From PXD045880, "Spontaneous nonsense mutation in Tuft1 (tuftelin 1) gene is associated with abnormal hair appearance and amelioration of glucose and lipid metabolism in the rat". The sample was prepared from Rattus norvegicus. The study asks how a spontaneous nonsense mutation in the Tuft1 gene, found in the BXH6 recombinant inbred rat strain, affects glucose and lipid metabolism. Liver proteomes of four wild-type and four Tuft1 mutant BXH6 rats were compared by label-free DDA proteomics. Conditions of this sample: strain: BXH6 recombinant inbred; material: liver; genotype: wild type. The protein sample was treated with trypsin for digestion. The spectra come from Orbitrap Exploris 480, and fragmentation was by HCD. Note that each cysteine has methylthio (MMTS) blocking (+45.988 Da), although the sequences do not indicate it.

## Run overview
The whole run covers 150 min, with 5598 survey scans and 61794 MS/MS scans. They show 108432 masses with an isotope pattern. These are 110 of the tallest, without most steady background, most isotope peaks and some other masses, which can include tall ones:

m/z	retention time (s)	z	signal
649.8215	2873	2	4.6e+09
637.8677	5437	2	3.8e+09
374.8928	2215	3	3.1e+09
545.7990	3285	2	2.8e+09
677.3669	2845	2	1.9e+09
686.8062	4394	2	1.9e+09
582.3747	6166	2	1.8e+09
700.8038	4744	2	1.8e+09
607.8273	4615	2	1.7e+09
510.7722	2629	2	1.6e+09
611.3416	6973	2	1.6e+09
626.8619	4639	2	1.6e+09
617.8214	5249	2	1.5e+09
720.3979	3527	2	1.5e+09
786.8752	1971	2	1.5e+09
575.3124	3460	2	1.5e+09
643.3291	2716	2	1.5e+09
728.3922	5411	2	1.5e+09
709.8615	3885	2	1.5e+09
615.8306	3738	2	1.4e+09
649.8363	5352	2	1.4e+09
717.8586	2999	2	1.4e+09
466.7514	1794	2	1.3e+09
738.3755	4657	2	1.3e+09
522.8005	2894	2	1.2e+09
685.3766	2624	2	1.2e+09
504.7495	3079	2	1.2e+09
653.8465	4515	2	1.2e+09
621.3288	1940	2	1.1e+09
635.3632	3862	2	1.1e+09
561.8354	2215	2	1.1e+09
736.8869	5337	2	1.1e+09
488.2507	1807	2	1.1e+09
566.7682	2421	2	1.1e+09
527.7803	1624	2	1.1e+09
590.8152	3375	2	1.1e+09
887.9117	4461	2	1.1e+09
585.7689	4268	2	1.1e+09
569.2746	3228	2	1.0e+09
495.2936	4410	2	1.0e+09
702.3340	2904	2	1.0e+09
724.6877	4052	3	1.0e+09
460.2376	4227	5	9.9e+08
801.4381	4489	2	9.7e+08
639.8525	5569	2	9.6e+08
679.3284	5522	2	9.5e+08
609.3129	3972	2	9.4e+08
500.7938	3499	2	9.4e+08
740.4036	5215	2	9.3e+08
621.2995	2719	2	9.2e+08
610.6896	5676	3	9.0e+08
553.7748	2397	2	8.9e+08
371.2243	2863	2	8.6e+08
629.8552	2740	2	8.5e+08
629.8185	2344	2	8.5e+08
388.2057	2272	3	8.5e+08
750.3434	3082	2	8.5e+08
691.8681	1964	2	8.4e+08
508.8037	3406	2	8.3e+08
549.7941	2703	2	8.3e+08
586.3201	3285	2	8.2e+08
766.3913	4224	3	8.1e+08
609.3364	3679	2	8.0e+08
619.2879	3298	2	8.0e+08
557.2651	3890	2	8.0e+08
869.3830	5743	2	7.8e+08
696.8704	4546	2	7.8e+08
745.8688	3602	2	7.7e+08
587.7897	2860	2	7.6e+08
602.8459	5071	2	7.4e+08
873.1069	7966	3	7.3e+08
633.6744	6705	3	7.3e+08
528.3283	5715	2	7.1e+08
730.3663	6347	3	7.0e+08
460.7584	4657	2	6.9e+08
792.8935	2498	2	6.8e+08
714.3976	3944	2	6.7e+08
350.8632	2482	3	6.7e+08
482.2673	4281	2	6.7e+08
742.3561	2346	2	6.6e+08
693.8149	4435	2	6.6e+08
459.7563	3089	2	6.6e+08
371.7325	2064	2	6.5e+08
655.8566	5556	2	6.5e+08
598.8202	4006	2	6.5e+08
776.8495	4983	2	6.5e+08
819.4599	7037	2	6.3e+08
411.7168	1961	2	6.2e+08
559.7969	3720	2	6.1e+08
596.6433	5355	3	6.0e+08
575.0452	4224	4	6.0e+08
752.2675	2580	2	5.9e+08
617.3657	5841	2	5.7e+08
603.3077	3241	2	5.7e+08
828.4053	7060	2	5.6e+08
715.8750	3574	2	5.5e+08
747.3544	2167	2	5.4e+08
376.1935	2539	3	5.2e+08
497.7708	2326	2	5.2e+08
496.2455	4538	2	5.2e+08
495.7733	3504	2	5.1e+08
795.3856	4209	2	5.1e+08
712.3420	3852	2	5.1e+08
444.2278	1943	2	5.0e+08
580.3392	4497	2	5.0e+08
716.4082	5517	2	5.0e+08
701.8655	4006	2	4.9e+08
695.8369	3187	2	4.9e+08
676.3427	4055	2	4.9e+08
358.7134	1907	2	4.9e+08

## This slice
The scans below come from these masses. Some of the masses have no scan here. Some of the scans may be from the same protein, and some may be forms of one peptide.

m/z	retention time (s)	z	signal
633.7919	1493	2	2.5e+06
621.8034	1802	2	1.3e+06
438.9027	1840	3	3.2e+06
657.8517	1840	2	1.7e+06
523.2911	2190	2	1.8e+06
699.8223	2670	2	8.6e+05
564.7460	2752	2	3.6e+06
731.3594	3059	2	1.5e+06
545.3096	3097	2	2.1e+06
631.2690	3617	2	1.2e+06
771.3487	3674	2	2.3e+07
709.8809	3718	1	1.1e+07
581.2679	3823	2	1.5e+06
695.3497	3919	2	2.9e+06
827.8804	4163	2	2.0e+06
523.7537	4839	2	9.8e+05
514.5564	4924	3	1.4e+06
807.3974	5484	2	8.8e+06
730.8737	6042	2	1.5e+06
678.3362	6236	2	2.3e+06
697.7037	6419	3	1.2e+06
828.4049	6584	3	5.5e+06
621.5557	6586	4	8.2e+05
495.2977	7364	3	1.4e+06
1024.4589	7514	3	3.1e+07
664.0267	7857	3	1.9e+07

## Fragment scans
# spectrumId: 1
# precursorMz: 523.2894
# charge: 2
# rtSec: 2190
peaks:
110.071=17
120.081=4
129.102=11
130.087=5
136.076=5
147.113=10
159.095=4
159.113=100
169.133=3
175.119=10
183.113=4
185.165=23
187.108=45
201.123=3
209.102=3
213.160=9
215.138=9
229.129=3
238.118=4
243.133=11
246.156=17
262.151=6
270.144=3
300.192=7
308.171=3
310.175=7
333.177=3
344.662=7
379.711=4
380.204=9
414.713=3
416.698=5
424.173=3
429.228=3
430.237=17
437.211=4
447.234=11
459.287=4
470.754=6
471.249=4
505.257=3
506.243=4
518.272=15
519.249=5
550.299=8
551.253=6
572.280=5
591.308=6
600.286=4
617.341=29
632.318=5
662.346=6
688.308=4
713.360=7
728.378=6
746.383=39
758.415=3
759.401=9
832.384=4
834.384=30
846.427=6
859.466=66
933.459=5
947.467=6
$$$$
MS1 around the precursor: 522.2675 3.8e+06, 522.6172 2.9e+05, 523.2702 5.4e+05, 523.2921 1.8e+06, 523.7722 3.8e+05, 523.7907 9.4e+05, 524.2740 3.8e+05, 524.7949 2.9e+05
Matched peaks:
  147.113 y1 +K
  310.175 y2 +Y
  447.234 y3 +H
  518.272 y4 +A
  617.341 y5 +V
  746.383 y6 +E
  859.466 y7 +L
  430.237 y7++
  187.108 b2 +SV
  300.192 b3 +L
  129.102 y1-H2O
  130.087 y1-NH3
  728.378 y6-H2O
  159.113 a2
  185.165 internal-VL-CO
  209.102 internal-AH
  213.160 internal-VL
  215.138 internal-LE-CO
  243.133 internal-LE
  308.171 internal-VAH
  437.211 internal-EVAH
  110.071 H immonium
  136.076 Y immonium
Leading candidate: SVLEVAHYK (prob. 99%)
Source protein: Complement component C8 beta chain (C8b, P55314)

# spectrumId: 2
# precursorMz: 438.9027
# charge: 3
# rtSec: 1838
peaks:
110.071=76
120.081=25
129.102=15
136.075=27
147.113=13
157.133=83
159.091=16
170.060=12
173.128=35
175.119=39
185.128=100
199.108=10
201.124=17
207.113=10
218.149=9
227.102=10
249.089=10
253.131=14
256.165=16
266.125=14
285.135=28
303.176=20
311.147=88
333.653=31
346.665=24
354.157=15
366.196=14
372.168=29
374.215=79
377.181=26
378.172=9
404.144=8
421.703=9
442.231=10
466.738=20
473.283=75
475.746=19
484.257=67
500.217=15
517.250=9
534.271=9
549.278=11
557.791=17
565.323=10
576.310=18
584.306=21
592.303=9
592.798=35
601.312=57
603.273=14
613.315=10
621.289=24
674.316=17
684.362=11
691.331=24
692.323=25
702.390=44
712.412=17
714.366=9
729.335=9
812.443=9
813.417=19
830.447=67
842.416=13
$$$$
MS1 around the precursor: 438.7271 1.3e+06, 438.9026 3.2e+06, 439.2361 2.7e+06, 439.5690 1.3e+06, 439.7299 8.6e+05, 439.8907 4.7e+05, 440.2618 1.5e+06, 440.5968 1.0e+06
Matched peaks:
  175.119 y1 +R
  303.176 y2 +Q
  374.215 y3 +A
  473.283 y4 +V
  702.390 y6 +TQ
  830.447 y7 +Q
  484.257 y8++ +H
  557.791 y9++ +F
  601.312 y10++ +S
  201.124 b2 +LS
  613.315 b5 +FHQ
  842.416 b7 +TQ
  812.443 y7-H2O
  813.417 y7-NH3
  475.746 y8-NH3++
  549.278 y9-NH3++
  592.303 y10-H2O++
  592.798 y10-NH3++
  173.128 a2
  266.125 internal-HQ
  285.135 internal-FH
  354.157 internal-SFH-H2O
  372.168 internal-SFH
  110.071 H immonium
  120.081 F immonium
Leading candidate: LSFHQTQVAQR (prob. 99%)
Source protein: FAST kinase domain-containing protein 4 (Tbrg4, Q5M9G9)

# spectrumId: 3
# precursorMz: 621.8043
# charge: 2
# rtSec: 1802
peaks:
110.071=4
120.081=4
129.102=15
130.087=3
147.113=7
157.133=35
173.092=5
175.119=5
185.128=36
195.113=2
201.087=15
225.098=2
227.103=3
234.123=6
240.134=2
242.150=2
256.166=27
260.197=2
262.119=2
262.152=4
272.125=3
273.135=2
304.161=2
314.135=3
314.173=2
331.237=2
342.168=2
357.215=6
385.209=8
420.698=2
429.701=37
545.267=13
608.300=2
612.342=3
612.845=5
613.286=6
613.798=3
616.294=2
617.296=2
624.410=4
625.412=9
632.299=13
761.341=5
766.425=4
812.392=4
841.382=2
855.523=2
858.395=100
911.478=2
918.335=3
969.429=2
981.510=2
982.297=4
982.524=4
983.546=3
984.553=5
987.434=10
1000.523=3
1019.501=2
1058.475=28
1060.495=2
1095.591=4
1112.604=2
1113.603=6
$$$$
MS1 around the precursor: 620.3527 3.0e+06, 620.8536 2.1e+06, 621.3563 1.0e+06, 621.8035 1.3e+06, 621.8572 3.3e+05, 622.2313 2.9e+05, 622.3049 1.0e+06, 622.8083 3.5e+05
Matched peaks:
  175.119 y1 +R
  262.152 y2 +S
  545.267 y5 +PGE
  632.299 y6 +S
  761.341 y7 +E
  858.395 y8 +P
  429.701 y8++
  987.434 y9 +E
  1058.475 y10 +A
  185.128 b2 +AI
  256.166 b3 +A
  385.209 b4 +E
  420.698 y8-H2O++
  969.429 y9-H2O
  157.133 a2
  357.215 a4
  613.286 precursor-NH3++
  173.092 internal-AE-CO
  201.087 internal-AE
  227.103 internal-EP
  314.135 internal-PES
  314.173 internal-IAE
Leading candidate: AIAEPESPGESR (prob. 99%)
Source protein: Tight junction protein 3 (Tjp3, D3Z8G7)

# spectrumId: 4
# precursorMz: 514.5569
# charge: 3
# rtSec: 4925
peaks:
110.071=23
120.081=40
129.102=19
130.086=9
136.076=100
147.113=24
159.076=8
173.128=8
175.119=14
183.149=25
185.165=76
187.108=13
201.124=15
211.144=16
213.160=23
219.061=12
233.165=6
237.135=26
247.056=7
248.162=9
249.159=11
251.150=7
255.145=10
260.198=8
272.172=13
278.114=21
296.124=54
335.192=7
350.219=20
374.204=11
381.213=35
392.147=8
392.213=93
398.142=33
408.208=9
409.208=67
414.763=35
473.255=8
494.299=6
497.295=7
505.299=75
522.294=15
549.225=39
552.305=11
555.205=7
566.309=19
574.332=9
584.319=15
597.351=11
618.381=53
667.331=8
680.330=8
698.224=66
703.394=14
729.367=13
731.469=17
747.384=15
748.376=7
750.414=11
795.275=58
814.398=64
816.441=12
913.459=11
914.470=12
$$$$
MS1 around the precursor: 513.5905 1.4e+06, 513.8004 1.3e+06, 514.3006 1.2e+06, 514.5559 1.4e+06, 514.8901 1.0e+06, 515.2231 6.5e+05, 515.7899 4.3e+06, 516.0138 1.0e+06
Matched peaks:
  175.119 y1 +R
  272.172 y2 +P
  549.225 y4 +CQ
  698.224 y5 +C
  795.275 y6 +P
  398.142 y6++
  237.135 b2 +VH
  350.219 b3 +L
  584.319 b5 +FS
  747.384 b6 +Y
  255.145 y2-NH3
  566.309 b5-H2O
  729.367 b6-H2O
  110.071 H immonium
  120.081 F immonium
  136.076 Y immonium
Leading candidate: VHLFSYPCCQPR (prob. 99%)
Source protein: Echinoderm microtubule-associated protein-like 2 (Eml2, Q6P6T4)

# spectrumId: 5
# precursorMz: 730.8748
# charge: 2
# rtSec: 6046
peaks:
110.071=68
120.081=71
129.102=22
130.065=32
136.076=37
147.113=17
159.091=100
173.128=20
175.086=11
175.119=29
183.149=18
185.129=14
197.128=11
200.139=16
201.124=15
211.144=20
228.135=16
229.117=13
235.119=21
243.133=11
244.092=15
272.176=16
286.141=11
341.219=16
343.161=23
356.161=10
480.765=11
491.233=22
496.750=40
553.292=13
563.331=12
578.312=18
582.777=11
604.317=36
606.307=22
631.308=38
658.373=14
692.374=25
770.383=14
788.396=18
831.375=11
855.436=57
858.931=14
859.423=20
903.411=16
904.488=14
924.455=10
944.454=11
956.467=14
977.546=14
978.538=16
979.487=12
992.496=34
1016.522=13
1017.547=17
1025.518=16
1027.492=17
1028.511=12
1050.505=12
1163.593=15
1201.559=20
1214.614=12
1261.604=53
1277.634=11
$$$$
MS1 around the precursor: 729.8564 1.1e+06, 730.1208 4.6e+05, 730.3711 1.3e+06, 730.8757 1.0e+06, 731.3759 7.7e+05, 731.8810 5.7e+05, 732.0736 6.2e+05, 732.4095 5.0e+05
Matched peaks:
  175.119 y1 +R
  563.331 y4 +FLQ
  692.374 y5 +E
  855.436 y6 +Y
  992.496 y7 +H
  496.750 y7++
  553.292 y8++ +L
  356.161 b3 +(pyro)-QLM
  606.307 b5 +LH
  197.128 a2
  578.312 a5
  110.071 H immonium
  120.081 F immonium
  136.076 Y immonium
Leading candidate: (pyro)-QLMLHYEFLQR (prob. 99%)
Source protein: Complement component C8 beta chain (C8b, P55314)

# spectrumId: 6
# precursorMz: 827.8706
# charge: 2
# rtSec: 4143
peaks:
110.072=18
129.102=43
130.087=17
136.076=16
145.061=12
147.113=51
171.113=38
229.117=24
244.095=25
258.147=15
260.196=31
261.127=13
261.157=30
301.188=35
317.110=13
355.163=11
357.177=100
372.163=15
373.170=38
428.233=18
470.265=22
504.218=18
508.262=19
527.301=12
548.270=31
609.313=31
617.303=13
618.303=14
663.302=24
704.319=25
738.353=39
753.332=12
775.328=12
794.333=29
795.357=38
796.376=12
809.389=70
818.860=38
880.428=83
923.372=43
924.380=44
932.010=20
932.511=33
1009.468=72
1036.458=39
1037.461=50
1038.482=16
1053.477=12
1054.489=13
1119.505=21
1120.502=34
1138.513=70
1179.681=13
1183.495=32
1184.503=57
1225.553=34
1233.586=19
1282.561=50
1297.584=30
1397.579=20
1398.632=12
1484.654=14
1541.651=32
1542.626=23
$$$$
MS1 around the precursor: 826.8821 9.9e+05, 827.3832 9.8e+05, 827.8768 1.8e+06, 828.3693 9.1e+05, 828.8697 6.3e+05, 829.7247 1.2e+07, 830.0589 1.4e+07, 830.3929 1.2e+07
Matched peaks:
  147.113 y1 +K
  260.196 y2 +L
  508.262 y4 +CV
  609.313 y5 +T
  738.353 y6 +E
  809.389 y7 +A
  880.428 y8 +A
  1009.468 y9 +E
  1138.513 y10 +E
  1225.553 y11 +S
  1282.561 y12 +G
  1397.579 y13 +D
  1541.651 y15 +GS
  171.113 b2 +IG
  258.147 b3 +S
  373.170 b4 +D
  129.102 y1-H2O
  130.087 y1-NH3
  1120.502 y10-H2O
  355.163 b4-H2O
  818.860 precursor-H2O++
  145.061 internal-GS
  317.110 internal-GSDG
Leading candidate: IGSDGSEEAAETCVLK (prob. 99%)
Source protein: Peroxisomal ATPase PEX1 (Pex1, D3ZZB2)
Another precursor seems to contribute: IDQLM(ox)IEMDGTENK (2+, m/z 826.88): b2 229.117, y2 261.157, b3 357.177, y5 548.270, y7 794.333, y8 923.372, y9 1036.458, y10 1183.495

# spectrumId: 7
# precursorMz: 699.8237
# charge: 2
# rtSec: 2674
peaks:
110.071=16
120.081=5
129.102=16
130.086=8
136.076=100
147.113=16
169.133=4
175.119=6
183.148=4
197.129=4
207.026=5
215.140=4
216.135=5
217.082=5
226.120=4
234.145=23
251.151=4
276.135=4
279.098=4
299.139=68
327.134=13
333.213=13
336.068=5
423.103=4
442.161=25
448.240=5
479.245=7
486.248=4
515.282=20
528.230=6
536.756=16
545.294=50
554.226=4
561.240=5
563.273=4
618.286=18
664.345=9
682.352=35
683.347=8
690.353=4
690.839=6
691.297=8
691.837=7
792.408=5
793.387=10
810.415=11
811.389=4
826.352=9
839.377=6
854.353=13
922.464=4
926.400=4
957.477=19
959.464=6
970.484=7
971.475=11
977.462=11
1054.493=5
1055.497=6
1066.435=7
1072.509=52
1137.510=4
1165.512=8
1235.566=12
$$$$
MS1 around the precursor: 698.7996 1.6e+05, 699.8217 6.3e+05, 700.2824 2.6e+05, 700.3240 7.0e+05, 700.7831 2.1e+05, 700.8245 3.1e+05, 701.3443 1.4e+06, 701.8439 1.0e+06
Matched peaks:
  147.113 y1 +K
  234.145 y2 +S
  333.213 y3 +V
  448.240 y4 +D
  545.294 y5 +P
  682.352 y6 +H
  810.415 y7 +Q
  957.477 y8 +F
  479.245 y8++
  1072.509 y9 +D
  536.756 y9++
  1235.566 y10 +Y
  618.286 y10++
  327.134 b2 +YY
  442.161 b3 +D
  854.353 b6 +FQH
  1066.435 b8 +PD
  129.102 y1-H2O
  130.086 y1-NH3
  216.135 y2-H2O
  664.345 y6-H2O
  793.387 y7-NH3
  1054.493 y9-H2O
  299.139 a2
  826.352 a6
  276.135 internal-FQ
  279.098 internal-YD
  554.226 internal-YDFQ
  110.071 H immonium
  120.081 F immonium
  136.076 Y immonium
  1055.497 y9-H2O iso1
Leading candidate: YYDFQHPDVSK (prob. 99%)
Source protein: 2'-5'-oligoadenylate synthase 1A (Oas1a, Q05961)

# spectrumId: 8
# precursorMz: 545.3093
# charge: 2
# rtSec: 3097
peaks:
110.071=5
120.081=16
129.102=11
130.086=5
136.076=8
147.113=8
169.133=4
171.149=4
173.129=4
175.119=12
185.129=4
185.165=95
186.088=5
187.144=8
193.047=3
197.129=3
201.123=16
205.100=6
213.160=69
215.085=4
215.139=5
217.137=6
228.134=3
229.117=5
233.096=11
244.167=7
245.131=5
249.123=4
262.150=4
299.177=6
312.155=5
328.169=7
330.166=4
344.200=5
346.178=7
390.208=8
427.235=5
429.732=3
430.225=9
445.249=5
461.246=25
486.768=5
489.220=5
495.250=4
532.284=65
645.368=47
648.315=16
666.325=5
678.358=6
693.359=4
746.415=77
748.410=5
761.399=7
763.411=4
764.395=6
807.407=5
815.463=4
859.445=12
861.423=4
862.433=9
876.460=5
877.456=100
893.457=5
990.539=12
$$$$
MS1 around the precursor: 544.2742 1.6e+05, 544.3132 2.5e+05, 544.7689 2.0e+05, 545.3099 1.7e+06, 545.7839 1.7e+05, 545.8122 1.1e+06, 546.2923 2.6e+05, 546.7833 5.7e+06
Matched peaks:
  175.119 y1 +R
  262.150 y2 +S
  390.208 y3 +Q
  461.246 y4 +A
  532.284 y5 +A
  645.368 y6 +L
  746.415 y7 +T
  877.456 y8 +M
  990.539 y9 +L
  213.160 b2 +VL
  344.200 b3 +M
  445.249 b4 +T
  859.445 y8-H2O
  430.225 y8-H2O++
  486.768 y9-H2O++
  427.235 b4-H2O
  185.165 a2
  185.129 internal-LA
  187.144 internal-TL-CO
  197.129 internal-TL-H2O
  205.100 internal-MT-CO
  215.085 internal-MT-H2O
  215.139 internal-TL
  217.137 internal-LM-CO
  233.096 internal-MT
  245.131 internal-LM
  328.169 internal-LMT-H2O
  346.178 internal-LMT
Leading candidate: VLMTLAAQSR (prob. 99%)
Source protein: FAST kinase domain-containing protein 4 (Tbrg4, Q5M9G9)

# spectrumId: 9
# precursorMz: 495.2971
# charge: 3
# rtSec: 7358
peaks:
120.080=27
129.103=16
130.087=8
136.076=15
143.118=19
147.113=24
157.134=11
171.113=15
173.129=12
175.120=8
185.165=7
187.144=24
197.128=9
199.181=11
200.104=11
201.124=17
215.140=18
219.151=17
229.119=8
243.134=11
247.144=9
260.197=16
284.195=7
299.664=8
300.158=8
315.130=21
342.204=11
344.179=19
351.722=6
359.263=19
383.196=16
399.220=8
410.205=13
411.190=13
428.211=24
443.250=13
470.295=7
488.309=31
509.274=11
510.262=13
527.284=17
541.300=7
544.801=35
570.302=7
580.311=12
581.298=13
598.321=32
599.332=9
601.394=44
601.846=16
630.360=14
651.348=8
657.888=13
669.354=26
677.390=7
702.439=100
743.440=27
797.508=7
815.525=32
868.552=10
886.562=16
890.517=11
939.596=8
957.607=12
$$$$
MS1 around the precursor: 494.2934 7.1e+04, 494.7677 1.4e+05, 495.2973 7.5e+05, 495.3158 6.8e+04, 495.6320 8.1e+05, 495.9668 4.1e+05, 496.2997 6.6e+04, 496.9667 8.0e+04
Matched peaks:
  147.113 y1 +K
  260.197 y2 +L
  359.263 y3 +V
  488.309 y4 +E
  601.394 y5 +L
  702.439 y6 +T
  351.722 y6++
  815.525 y7 +L
  886.562 y8 +A
  957.607 y9 +A
  200.104 b2 +QA
  315.130 b3 +D
  428.211 b4 +I
  527.284 b5 +V
  598.321 b6 +A
  669.354 b7 +A
  129.103 y1-H2O
  130.087 y1-NH3
  470.295 y4-H2O
  797.508 y7-H2O
  868.552 y8-H2O
  939.596 y9-H2O
  410.205 b4-H2O
  411.190 b4-NH3
  509.274 b5-H2O
  510.262 b5-NH3
  580.311 b6-H2O
  581.298 b6-NH3
  651.348 b7-H2O
  143.118 internal-VA-CO
  171.113 internal-VA
  187.144 internal-LT-CO
  197.128 internal-LT-H2O
  201.124 internal-DI-CO
  215.140 internal-LT
  229.119 internal-DI
  243.134 internal-LE
  284.195 internal-IVA
  300.158 internal-ADI
  342.204 internal-LEV
  443.250 internal-TLEV
Leading candidate: QADIVAALTLEVLK (prob. 99%)
Source protein: Histidine ammonia-lyase (Hal, P21213)

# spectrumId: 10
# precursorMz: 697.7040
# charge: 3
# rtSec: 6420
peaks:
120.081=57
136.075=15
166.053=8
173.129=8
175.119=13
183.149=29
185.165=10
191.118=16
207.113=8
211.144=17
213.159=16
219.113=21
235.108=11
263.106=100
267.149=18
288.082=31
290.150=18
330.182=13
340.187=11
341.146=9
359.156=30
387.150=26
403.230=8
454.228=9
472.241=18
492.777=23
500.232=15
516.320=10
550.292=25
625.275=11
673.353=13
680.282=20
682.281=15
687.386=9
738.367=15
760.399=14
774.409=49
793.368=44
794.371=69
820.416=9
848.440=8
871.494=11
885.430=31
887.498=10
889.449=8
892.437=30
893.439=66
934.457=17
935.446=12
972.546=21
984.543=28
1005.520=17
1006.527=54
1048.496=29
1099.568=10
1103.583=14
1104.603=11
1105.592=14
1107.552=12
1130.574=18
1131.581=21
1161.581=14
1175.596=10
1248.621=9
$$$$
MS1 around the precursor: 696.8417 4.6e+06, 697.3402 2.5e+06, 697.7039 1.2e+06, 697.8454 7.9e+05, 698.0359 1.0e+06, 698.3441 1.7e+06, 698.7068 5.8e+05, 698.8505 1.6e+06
Matched peaks:
  175.119 y1 +R
  687.386 y6
  774.409 y7 +S
  887.498 y8 +I
  984.543 y9 +P
  492.777 y9++
  673.353 b6
  820.416 b7 +F
  1107.552 b10 +TGE
  120.081 F immonium
Leading candidate: VALEM(ox)LFTGEPISAQEALR (prob. 90%)
Source protein: Enoyl-CoA hydratase domain-containing protein 3, mitochondrial (Echdc3, Q3MIE0)
Another precursor seems to contribute: FSLYFLAYEDK (2+, m/z 698.35): b2 235.108, y6 738.367, y7 885.430, y8 1048.496, y9 1161.581, y10 1248.621

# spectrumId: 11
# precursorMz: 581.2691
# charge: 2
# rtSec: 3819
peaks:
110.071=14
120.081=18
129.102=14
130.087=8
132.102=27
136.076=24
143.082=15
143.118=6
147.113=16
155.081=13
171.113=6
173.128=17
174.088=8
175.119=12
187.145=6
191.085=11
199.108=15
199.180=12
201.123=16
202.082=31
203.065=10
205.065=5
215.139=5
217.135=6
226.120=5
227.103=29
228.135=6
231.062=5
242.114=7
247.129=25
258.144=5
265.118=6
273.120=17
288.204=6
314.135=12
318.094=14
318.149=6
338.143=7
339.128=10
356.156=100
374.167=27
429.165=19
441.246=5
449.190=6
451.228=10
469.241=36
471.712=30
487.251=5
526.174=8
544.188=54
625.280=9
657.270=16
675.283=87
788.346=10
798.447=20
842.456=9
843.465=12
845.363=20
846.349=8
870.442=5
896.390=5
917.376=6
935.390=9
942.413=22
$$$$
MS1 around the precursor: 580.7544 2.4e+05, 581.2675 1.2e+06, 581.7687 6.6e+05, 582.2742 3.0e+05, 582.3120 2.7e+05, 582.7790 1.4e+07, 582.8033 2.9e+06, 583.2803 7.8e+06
Matched peaks:
  132.102 y1 +L
  247.129 y2 +D
  449.190 y4 +SD
  675.283 y6 +PE
  202.082 b2 +NS
  273.120 b3 +A
  374.167 b4 +T
  487.251 b5 +I
  657.270 y6-H2O
  356.156 b4-H2O
  469.241 b5-H2O
  174.088 a2
  314.135 internal-PES
  318.094 internal-SDD
  429.165 internal-PESD
  544.188 internal-PESDD
Leading candidate: NSATIPESDDL (prob. 99%)
Source protein: Histidine ammonia-lyase (Hal, P21213)

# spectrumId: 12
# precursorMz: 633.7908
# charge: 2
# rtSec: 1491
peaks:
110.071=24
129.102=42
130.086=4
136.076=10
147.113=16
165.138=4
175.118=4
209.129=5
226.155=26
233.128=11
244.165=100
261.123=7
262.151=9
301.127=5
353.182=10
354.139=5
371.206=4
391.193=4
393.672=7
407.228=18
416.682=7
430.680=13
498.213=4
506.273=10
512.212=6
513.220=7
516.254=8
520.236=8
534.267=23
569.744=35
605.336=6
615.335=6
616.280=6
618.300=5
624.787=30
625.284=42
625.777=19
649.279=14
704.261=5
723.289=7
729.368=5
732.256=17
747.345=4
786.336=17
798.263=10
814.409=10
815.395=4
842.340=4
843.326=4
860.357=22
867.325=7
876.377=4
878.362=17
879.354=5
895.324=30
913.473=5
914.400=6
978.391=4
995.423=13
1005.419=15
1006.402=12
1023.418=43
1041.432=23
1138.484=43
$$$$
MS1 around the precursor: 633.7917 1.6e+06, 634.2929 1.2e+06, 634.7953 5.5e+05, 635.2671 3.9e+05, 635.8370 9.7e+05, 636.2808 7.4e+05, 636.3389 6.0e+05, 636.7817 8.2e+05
Matched peaks:
  147.113 y1 +K
  244.165 y2 +P
  407.228 y3 +Y
  729.368 y6 +NAH
  878.362 y7 +C
  1041.432 y8 +Y
  1138.484 y9 +P
  569.744 y9++
  226.155 b2 +KP
  723.289 b6
  860.357 b7 +H
  430.680 b7++
  1023.418 b8 +Y
  512.212 b8++
  129.102 y1-H2O
  130.086 y1-NH3
  209.129 b2-NH3
  371.206 b3-H2O
  842.340 b7-H2O
  843.326 b7-NH3
  995.423 a8
  624.787 precursor-H2O++
  625.284 precursor-NH3++
  233.128 internal-PY-CO
  261.123 internal-PY
  301.127 internal-HY
  732.256 internal-PYCNAH
  110.071 H immonium
  136.076 Y immonium
Leading candidate: KPYCNAHYPK (prob. 99%)
Source protein: LIM and SH3 domain protein 1 (Lasp1, Q99MZ8)

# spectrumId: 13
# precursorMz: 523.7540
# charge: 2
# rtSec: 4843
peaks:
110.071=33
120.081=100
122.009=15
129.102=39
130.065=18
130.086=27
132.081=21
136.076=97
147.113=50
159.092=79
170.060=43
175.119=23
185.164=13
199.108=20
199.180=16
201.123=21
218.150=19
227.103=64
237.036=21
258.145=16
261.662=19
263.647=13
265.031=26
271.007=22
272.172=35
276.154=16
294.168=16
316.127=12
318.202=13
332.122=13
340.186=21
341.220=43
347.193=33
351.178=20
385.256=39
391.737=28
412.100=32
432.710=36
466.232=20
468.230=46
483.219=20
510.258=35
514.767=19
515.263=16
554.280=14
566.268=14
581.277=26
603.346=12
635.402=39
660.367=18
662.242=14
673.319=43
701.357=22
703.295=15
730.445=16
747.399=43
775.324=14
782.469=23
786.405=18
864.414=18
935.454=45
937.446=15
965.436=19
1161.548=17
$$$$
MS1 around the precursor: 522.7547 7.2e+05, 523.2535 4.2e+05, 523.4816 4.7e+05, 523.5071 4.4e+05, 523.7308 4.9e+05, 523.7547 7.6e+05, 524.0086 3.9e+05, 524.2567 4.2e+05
Matched peaks:
  175.119 y1 +R
  272.172 y2 +P
  385.256 y3 +L
  261.662 y4++ +H
  635.402 y5 +L
  318.202 y5++
  782.469 y6 +F
  391.737 y6++
  466.232 y7++ +C
  265.031 b2 +DC
  412.100 b3 +F
  662.242 b5 +LH
  775.324 b6 +L
  237.036 a2
  110.071 H immonium
  120.081 F immonium
Leading candidate: DCFLHLPR (prob. 99%)
Source protein: Peroxisomal ATPase PEX1 (Pex1, D3ZZB2)

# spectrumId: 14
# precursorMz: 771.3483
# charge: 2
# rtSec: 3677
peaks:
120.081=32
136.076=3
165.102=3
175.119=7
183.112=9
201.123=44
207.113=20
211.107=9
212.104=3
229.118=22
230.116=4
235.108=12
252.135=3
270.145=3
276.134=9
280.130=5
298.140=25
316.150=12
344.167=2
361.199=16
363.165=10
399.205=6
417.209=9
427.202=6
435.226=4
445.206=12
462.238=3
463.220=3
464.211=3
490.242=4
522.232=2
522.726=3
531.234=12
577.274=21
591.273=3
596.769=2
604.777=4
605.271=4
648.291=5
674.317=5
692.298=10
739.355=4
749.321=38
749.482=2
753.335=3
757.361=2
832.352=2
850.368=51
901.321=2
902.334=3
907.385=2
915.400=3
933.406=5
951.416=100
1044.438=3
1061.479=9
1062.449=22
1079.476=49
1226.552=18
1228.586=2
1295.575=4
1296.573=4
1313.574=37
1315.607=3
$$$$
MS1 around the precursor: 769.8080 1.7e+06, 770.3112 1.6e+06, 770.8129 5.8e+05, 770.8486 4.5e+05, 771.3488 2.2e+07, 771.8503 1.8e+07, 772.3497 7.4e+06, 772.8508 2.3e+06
Matched peaks:
  175.119 y1 +R
  361.199 y2 +W
  490.242 y3 +E
  577.274 y4 +S
  692.298 y5 +D
  749.321 y6 +G
  850.368 y7 +T
  951.416 y8 +T
  1079.476 y9 +Q
  1226.552 y10 +F
  1313.574 y11 +S
  229.118 b2 +EV
  316.150 b3 +S
  463.220 b4 +F
  591.273 b5 +Q
  344.167 y2-NH3
  832.352 y7-H2O
  933.406 y8-H2O
  1062.449 y9-NH3
  531.234 y9-H2O++
  604.777 y10-H2O++
  1295.575 y11-H2O
  648.291 y11-H2O++
  211.107 b2-H2O
  298.140 b3-H2O
  445.206 b4-H2O
  674.317 b6-H2O
  201.123 a2
  435.226 a4
  207.113 internal-SF-CO
  212.104 internal-QT-H2O
  230.116 internal-QT
  235.108 internal-SF
  276.134 internal-FQ
  363.165 internal-SFQ
  462.238 internal-VSFQ
  464.211 internal-SFQT
  120.081 F immonium
  1296.573 y11-H2O iso1
Leading candidate: EVSFQTTGDSEWR (prob. 99%)
Source protein: Complement component 1 Q subcomponent-binding protein, mitochondrial (C1qbp, O35796)

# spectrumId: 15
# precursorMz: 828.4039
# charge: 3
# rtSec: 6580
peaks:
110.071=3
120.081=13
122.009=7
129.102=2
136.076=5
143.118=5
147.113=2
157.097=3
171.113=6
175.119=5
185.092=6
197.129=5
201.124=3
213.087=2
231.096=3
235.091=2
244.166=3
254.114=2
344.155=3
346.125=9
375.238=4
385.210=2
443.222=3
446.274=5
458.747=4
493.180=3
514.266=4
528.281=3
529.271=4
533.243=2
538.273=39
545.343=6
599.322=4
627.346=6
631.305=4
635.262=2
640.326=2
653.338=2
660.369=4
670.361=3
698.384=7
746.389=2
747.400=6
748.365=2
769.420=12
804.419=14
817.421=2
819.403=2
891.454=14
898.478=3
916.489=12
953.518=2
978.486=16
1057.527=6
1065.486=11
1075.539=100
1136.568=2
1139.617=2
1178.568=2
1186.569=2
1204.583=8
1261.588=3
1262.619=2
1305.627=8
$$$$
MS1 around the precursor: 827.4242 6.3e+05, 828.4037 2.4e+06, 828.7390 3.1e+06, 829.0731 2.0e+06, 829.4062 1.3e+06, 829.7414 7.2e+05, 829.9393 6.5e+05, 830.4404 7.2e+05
Matched peaks:
  175.119 y1 +R
  375.238 y3 +SI
  446.274 y4 +A
  545.343 y5 +V
  660.369 y6 +D
  747.400 y7 +S
  804.419 y8 +G
  891.454 y9 +S
  978.486 y10 +S
  1075.539 y11 +P
  538.273 y11++
  1204.583 y12 +E
  1305.627 y13 +T
  171.113 b2 +VA
  443.222 b5 +SGQ
  514.266 b6 +A
  627.346 b7 +L
  698.384 b8 +A
  769.420 b9 +A
  916.489 b10 +F
  1065.486 b11 +C
  1178.568 b12 +L
  1057.527 y11-H2O
  529.271 y11-H2O++
  1186.569 y12-H2O
  898.478 b10-H2O
  143.118 a2
  157.097 internal-PS-CO
  185.092 internal-PS
  201.124 internal-SI
  213.087 internal-TE-H2O
  231.096 internal-TE
  344.155 internal-ASGQ
  493.180 internal-CLTE
  120.081 F immonium
Leading candidate: VASGQALAAFCLTEPSSGSDVASIR (prob. 99%)
Source protein: Very long-chain specific acyl-CoA dehydrogenase, mitochondrial (Acadvl, P45953)

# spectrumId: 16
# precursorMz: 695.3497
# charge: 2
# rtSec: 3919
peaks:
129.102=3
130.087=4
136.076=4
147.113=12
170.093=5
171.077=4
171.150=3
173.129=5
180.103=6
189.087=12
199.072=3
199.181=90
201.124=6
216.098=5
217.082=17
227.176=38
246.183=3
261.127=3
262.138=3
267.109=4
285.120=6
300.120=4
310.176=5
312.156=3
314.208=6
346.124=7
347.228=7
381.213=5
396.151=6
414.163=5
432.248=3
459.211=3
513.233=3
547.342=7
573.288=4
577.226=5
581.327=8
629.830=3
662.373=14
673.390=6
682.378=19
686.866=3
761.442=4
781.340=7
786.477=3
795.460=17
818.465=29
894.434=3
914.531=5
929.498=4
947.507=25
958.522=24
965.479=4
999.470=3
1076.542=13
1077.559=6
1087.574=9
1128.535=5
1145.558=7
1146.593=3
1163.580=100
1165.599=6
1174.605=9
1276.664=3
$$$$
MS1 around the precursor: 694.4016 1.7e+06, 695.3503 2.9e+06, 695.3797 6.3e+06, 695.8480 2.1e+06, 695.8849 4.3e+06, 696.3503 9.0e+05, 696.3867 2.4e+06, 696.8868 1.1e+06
Matched peaks:
  147.113 y1 +K
  310.176 y2 +Y
  381.213 y3 +A
  581.327 y5 +SL
  682.378 y6 +T
  795.460 y7 +I
  958.522 y8 +Y
  1087.574 y9 +E
  1174.605 y10 +S
  216.098 b3 +GGT
  129.102 y1-H2O
  130.087 y1-NH3
  285.120 b4-H2O
  414.163 b5-H2O
  577.226 b6-H2O
  136.076 Y immonium
Leading candidate: GGTSEYITSLAYK (prob. 99%)
Source protein: Complement component C8 beta chain (C8b, P55314)
Another precursor seems to contribute: LISEEGVDSLTVK (2+, m/z 695.38): b2 227.176, y2 246.183, b3 314.208, y3 347.228, y5 547.342, y6 662.373, y7 761.442, y8 818.465, y9 947.507, y10 1076.542, y11 1163.580, y12 1276.664

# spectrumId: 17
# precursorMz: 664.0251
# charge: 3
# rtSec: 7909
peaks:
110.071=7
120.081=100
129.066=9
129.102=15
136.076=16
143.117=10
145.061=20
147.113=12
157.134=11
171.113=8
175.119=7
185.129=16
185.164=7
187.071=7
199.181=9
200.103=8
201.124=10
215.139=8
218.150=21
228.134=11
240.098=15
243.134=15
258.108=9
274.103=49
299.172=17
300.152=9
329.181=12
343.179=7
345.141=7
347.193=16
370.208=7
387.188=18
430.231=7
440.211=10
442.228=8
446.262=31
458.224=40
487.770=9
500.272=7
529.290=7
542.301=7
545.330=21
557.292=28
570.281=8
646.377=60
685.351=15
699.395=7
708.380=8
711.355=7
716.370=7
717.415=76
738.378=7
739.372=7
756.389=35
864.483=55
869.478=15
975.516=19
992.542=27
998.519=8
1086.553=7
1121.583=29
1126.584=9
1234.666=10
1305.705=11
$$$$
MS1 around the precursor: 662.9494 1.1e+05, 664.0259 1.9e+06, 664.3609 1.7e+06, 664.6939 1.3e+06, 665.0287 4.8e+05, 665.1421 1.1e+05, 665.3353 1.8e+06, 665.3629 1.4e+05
Matched peaks:
  147.113 y1 +K
  218.150 y2 +A
  347.193 y3 +E
  446.262 y4 +V
  545.330 y5 +V
  646.377 y6 +T
  717.415 y7 +A
  864.483 y8 +F
  992.542 y9 +Q
  1121.583 y10 +E
  1234.666 y11 +L
  1305.705 y12 +A
  145.061 b2 +SG
  274.103 b3 +E
  387.188 b4 +L
  458.224 b5 +A
  557.292 b6 +V
  685.351 b7 +Q
  756.389 b8 +A
  869.478 b9 +L
  998.519 b10 +E
  1126.584 b11 +Q
  129.102 y1-H2O
  201.124 y2-NH3
  329.181 y3-H2O
  975.516 y9-NH3
  487.770 y9-H2O++
  708.380 y13-H2O++
  440.211 b5-H2O
  738.378 b8-H2O
  430.231 a5
  143.117 internal-AV-CO
  157.134 internal-LA-CO
  171.113 internal-AV
  185.129 internal-LA
  187.071 internal-GE
  200.103 internal-QA
  215.139 internal-EL-CO
  228.134 internal-VQ
  240.098 internal-EQ-H2O
  243.134 internal-EL
  258.108 internal-EQ
  299.172 internal-AVQ
  370.208 internal-AVQA
  442.228 internal-QALE
  120.081 F immonium
Leading candidate: SGELAVQALEQFATVVEAK (prob. 99%)
Source protein: Very long-chain specific acyl-CoA dehydrogenase, mitochondrial (Acadvl, P45953)

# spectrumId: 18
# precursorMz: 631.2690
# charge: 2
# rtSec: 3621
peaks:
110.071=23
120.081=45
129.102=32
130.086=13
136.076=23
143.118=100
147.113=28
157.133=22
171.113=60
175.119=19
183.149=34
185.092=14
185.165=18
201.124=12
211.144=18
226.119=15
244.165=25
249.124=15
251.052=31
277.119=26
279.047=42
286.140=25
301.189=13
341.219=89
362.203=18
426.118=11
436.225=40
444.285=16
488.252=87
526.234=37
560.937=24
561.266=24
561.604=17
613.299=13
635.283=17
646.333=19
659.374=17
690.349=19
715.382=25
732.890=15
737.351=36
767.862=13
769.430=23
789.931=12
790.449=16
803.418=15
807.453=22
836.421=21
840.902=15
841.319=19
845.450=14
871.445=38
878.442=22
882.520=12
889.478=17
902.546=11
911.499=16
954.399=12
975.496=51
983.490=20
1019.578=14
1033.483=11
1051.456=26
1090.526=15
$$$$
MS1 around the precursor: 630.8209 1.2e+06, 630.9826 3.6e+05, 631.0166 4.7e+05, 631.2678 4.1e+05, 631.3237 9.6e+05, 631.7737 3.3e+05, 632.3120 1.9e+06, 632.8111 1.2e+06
Matched peaks:
  147.113 y1 +K
  362.203 y3 +TN
  737.351 y6 +M(ox)EV
  836.421 y7 +V
  983.490 y8 +F
  279.047 b2 +CE
  426.118 b3 +F
  129.102 y1-H2O
  130.086 y1-NH3
  251.052 a2
  120.081 F immonium
Leading candidate: CEFVM(ox)EVTNK (prob. 99%)
Source protein: UTP--glucose-1-phosphate uridylyltransferase (Ugp2, A0A9K3Y8H8)

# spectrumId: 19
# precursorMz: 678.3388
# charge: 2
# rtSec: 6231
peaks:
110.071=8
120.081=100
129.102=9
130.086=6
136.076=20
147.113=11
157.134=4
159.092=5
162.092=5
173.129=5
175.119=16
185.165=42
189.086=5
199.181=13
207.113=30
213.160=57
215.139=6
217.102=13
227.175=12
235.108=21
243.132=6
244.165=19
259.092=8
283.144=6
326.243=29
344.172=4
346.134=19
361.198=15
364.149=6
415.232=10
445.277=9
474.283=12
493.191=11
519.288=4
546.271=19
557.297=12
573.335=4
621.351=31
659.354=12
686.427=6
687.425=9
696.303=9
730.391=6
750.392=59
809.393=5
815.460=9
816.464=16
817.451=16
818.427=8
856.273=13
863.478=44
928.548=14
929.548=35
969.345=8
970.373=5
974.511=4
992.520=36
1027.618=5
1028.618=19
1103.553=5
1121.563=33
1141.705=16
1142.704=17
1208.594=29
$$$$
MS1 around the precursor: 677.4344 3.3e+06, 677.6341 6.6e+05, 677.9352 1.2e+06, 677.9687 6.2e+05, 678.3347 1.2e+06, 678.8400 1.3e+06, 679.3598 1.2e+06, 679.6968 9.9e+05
Matched peaks:
  175.119 y1 +R
  361.198 y2 +W
  474.283 y3 +L
  621.351 y4 +F
  750.392 y5 +E
  863.478 y6 +I
  992.520 y7 +E
  1121.563 y8 +E
  1208.594 y9 +S
  235.108 b2 +FS
  364.149 b3 +E
  493.191 b4 +E
  344.172 y2-NH3
  974.511 y7-H2O
  1103.553 y8-H2O
  207.113 a2
  215.139 internal-EI-CO
  243.132 internal-EI
  259.092 internal-EE
  120.081 F immonium
  159.092 W immonium
Leading candidate: FSEEIEFLWR (prob. 99%)
Source protein: Regulator of microtubule dynamics protein 2 (Rmdn2, Q498D5)
Another precursor seems to contribute: VLLVLELQGLQK (2+, m/z 676.93): y1 147.113, b2 213.160, b3 326.243, y4 445.277, y5 573.335, y7 815.460, y8 928.548, y9 1027.618

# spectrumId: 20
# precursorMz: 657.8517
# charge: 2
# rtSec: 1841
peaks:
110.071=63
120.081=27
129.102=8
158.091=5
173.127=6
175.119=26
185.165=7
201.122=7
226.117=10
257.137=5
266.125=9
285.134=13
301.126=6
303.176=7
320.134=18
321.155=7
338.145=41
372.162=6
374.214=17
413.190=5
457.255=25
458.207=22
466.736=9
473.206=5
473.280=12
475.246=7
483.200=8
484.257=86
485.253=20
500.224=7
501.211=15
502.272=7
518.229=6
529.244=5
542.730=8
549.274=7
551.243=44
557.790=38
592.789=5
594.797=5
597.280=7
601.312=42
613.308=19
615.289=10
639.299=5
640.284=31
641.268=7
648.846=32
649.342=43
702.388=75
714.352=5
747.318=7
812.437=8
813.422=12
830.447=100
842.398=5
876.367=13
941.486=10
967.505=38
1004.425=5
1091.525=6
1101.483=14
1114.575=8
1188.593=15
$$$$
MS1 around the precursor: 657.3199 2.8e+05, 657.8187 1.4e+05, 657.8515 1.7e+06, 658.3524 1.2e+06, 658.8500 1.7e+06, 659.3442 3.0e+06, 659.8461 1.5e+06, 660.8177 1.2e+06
The same neutral mass as scan 2, at another charge and at about the same time. The peaks in common include that scan's y2, y3, y4, y6, y7, y8++, y9++ and y10++.
Matched peaks:
  175.119 y1 +R
  303.176 y2 +Q
  374.214 y3 +A
  473.280 y4 +V
  702.388 y6 +TQ
  830.447 y7 +Q
  967.505 y8 +H
  484.257 y8++
  1114.575 y9 +F
  557.790 y9++
  601.312 y10++ +S
  201.122 b2 +LS
  485.253 b4 +FH
  613.308 b5 +Q
  714.352 b6 +T
  941.486 b8 +QV
  158.091 y1-NH3
  812.437 y7-H2O
  813.422 y7-NH3
  475.246 y8-H2O++
  549.274 y9-NH3++
  592.789 y10-NH3++
  173.127 a2
  457.255 a4
  648.846 precursor-H2O++
  257.137 internal-FH-CO
  266.125 internal-HQ
  285.134 internal-FH
  413.190 internal-FHQ
  500.224 internal-SFHQ
  110.071 H immonium
  120.081 F immonium
  649.342 precursor-H2O++ iso1
Leading candidate: LSFHQTQVAQR (prob. 99%)
Source protein: FAST kinase domain-containing protein 4 (Tbrg4, Q5M9G9)

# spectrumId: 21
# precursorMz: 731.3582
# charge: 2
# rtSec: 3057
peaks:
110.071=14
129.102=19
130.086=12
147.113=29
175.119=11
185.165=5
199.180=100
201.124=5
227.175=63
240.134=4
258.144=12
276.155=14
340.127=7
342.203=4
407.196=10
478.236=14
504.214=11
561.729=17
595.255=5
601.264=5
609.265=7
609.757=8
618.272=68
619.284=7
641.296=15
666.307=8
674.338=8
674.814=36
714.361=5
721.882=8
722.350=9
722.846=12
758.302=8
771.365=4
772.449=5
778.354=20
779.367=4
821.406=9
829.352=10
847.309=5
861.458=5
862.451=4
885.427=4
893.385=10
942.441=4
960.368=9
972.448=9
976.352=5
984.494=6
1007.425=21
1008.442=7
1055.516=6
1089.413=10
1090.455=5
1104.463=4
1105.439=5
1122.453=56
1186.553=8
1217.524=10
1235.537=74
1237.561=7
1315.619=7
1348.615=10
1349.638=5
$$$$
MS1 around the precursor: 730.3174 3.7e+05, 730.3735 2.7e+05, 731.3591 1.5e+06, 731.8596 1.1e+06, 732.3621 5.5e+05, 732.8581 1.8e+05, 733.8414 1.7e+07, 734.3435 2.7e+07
Matched peaks:
  147.113 y1 +K
  276.155 y2 +E
  407.196 y3 +M
  478.236 y4 +A
  641.296 y5 +Y
  778.354 y6 +H
  893.385 y7 +D
  1007.425 y8 +N
  504.214 y8++
  1122.453 y9 +D
  561.729 y9++
  1235.537 y10 +L
  618.272 y10++
  1348.615 y11 +L
  674.814 y11++
  227.175 b2 +IL
  1055.516 b9
  1186.553 b10 +M
  129.102 y1-H2O
  130.086 y1-NH3
  258.144 y2-H2O
  1217.524 y10-H2O
  609.265 y10-H2O++
  609.757 y10-NH3++
  199.180 a2
  722.350 precursor-H2O++
  722.846 precursor-NH3++
  342.203 internal-LLD
  110.071 H immonium
Leading candidate: ILLDNDHYAMEK (prob. 99%)
Source protein: Lon protease homolog 2, peroxisomal (Lonp2, Q3MIB4)

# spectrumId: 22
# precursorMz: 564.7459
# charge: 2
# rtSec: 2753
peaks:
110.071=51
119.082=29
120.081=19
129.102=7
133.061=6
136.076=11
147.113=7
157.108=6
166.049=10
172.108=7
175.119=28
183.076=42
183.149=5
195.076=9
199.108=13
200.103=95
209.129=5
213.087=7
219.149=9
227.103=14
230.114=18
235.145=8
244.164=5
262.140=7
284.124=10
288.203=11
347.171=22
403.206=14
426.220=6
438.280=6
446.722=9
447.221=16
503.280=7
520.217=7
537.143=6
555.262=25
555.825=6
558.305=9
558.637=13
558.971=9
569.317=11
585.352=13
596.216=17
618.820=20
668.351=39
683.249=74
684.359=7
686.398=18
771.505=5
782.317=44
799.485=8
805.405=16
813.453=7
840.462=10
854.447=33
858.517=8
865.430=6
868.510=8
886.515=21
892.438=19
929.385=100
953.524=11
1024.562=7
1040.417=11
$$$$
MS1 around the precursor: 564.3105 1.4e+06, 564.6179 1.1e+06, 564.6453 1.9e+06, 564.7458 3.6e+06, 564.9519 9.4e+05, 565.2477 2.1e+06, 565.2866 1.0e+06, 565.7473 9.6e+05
Matched peaks:
  147.113 y1 +K
  262.140 y2 +D
  447.221 y4 +GQ
  596.216 y5 +C
  683.249 y6 +S
  782.317 y7 +V
  929.385 y8 +F
  200.103 b2 +AQ
  347.171 b3 +F
  129.102 y1-H2O
  1040.417 y9-NH3
  520.217 y9-H2O++
  183.076 b2-NH3
  172.108 a2
  120.081 F immonium
Leading candidate: AQFVSCGQDK (prob. 99%)
Source protein: Echinoderm microtubule-associated protein-like 2 (Eml2, Q6P6T4)

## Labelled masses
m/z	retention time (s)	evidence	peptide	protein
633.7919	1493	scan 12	KPYCNAHYPK	Lasp1
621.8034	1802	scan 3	AIAEPESPGESR	Tjp3
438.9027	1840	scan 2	LSFHQTQVAQR	Tbrg4
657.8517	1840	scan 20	LSFHQTQVAQR	Tbrg4
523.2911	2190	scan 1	SVLEVAHYK	C8b
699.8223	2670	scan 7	YYDFQHPDVSK	Oas1a
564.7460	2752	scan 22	AQFVSCGQDK	Eml2
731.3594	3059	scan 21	ILLDNDHYAMEK	Lonp2
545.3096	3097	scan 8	VLMTLAAQSR	Tbrg4
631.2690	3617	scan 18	CEFVM(ox)EVTNK	Ugp2
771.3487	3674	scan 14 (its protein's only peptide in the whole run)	EVSFQTTGDSEWR	C1qbp (rests on one peptide)
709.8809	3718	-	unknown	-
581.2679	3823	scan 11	NSATIPESDDL	Hal
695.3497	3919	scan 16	GGTSEYITSLAYK	C8b
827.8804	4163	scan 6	IGSDGSEEAAETCVLK	Pex1
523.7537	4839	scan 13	DCFLHLPR	Pex1
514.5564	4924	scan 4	VHLFSYPCCQPR	Eml2
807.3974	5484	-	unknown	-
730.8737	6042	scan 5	(pyro)-QLMLHYEFLQR	C8b
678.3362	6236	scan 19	FSEEIEFLWR	Rmdn2
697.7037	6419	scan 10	VALEM(ox)LFTGEPISAQEALR	Echdc3
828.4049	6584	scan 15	VASGQALAAFCLTEPSSGSDVASIR	Acadvl
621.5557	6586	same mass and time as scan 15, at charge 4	VASGQALAAFCLTEPSSGSDVASIR	Acadvl
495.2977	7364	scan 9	QADIVAALTLEVLK	Hal
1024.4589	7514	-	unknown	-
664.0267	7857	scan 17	SGELAVQALEQFATVVEAK	Acadvl

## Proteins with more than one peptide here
- Scans 1, 5 and 16: 3 peptides of Complement component C8 beta chain (C8b, P55314). These scans cover residues 296-304, 309-319 and 428-440 of its 589 residues.
- Scans 2, 8 and 20: 2 peptides of FAST kinase domain-containing protein 4 (Tbrg4, Q5M9G9). These scans cover residues 259-268 and 303-313 of its 629 residues.
- Scans 4 and 22: 2 peptides of Echinoderm microtubule-associated protein-like 2 (Eml2, Q6P6T4). These scans cover residues 390-399 and 597-608 of its 649 residues.
- Scans 6 and 13: 2 peptides of Peroxisomal ATPase PEX1 (Pex1, D3ZZB2). These scans cover residues 26-33 and 369-384 of its 1292 residues.
- Scans 9 and 11: 2 peptides of Histidine ammonia-lyase (Hal, P21213). These scans cover residues 329-342 and 647-657 of its 657 residues.
- Scans 15 and 17: 2 peptides of Very long-chain specific acyl-CoA dehydrogenase, mitochondrial (Acadvl, P45953). These scans cover residues 205-229 and 532-550 of its 655 residues.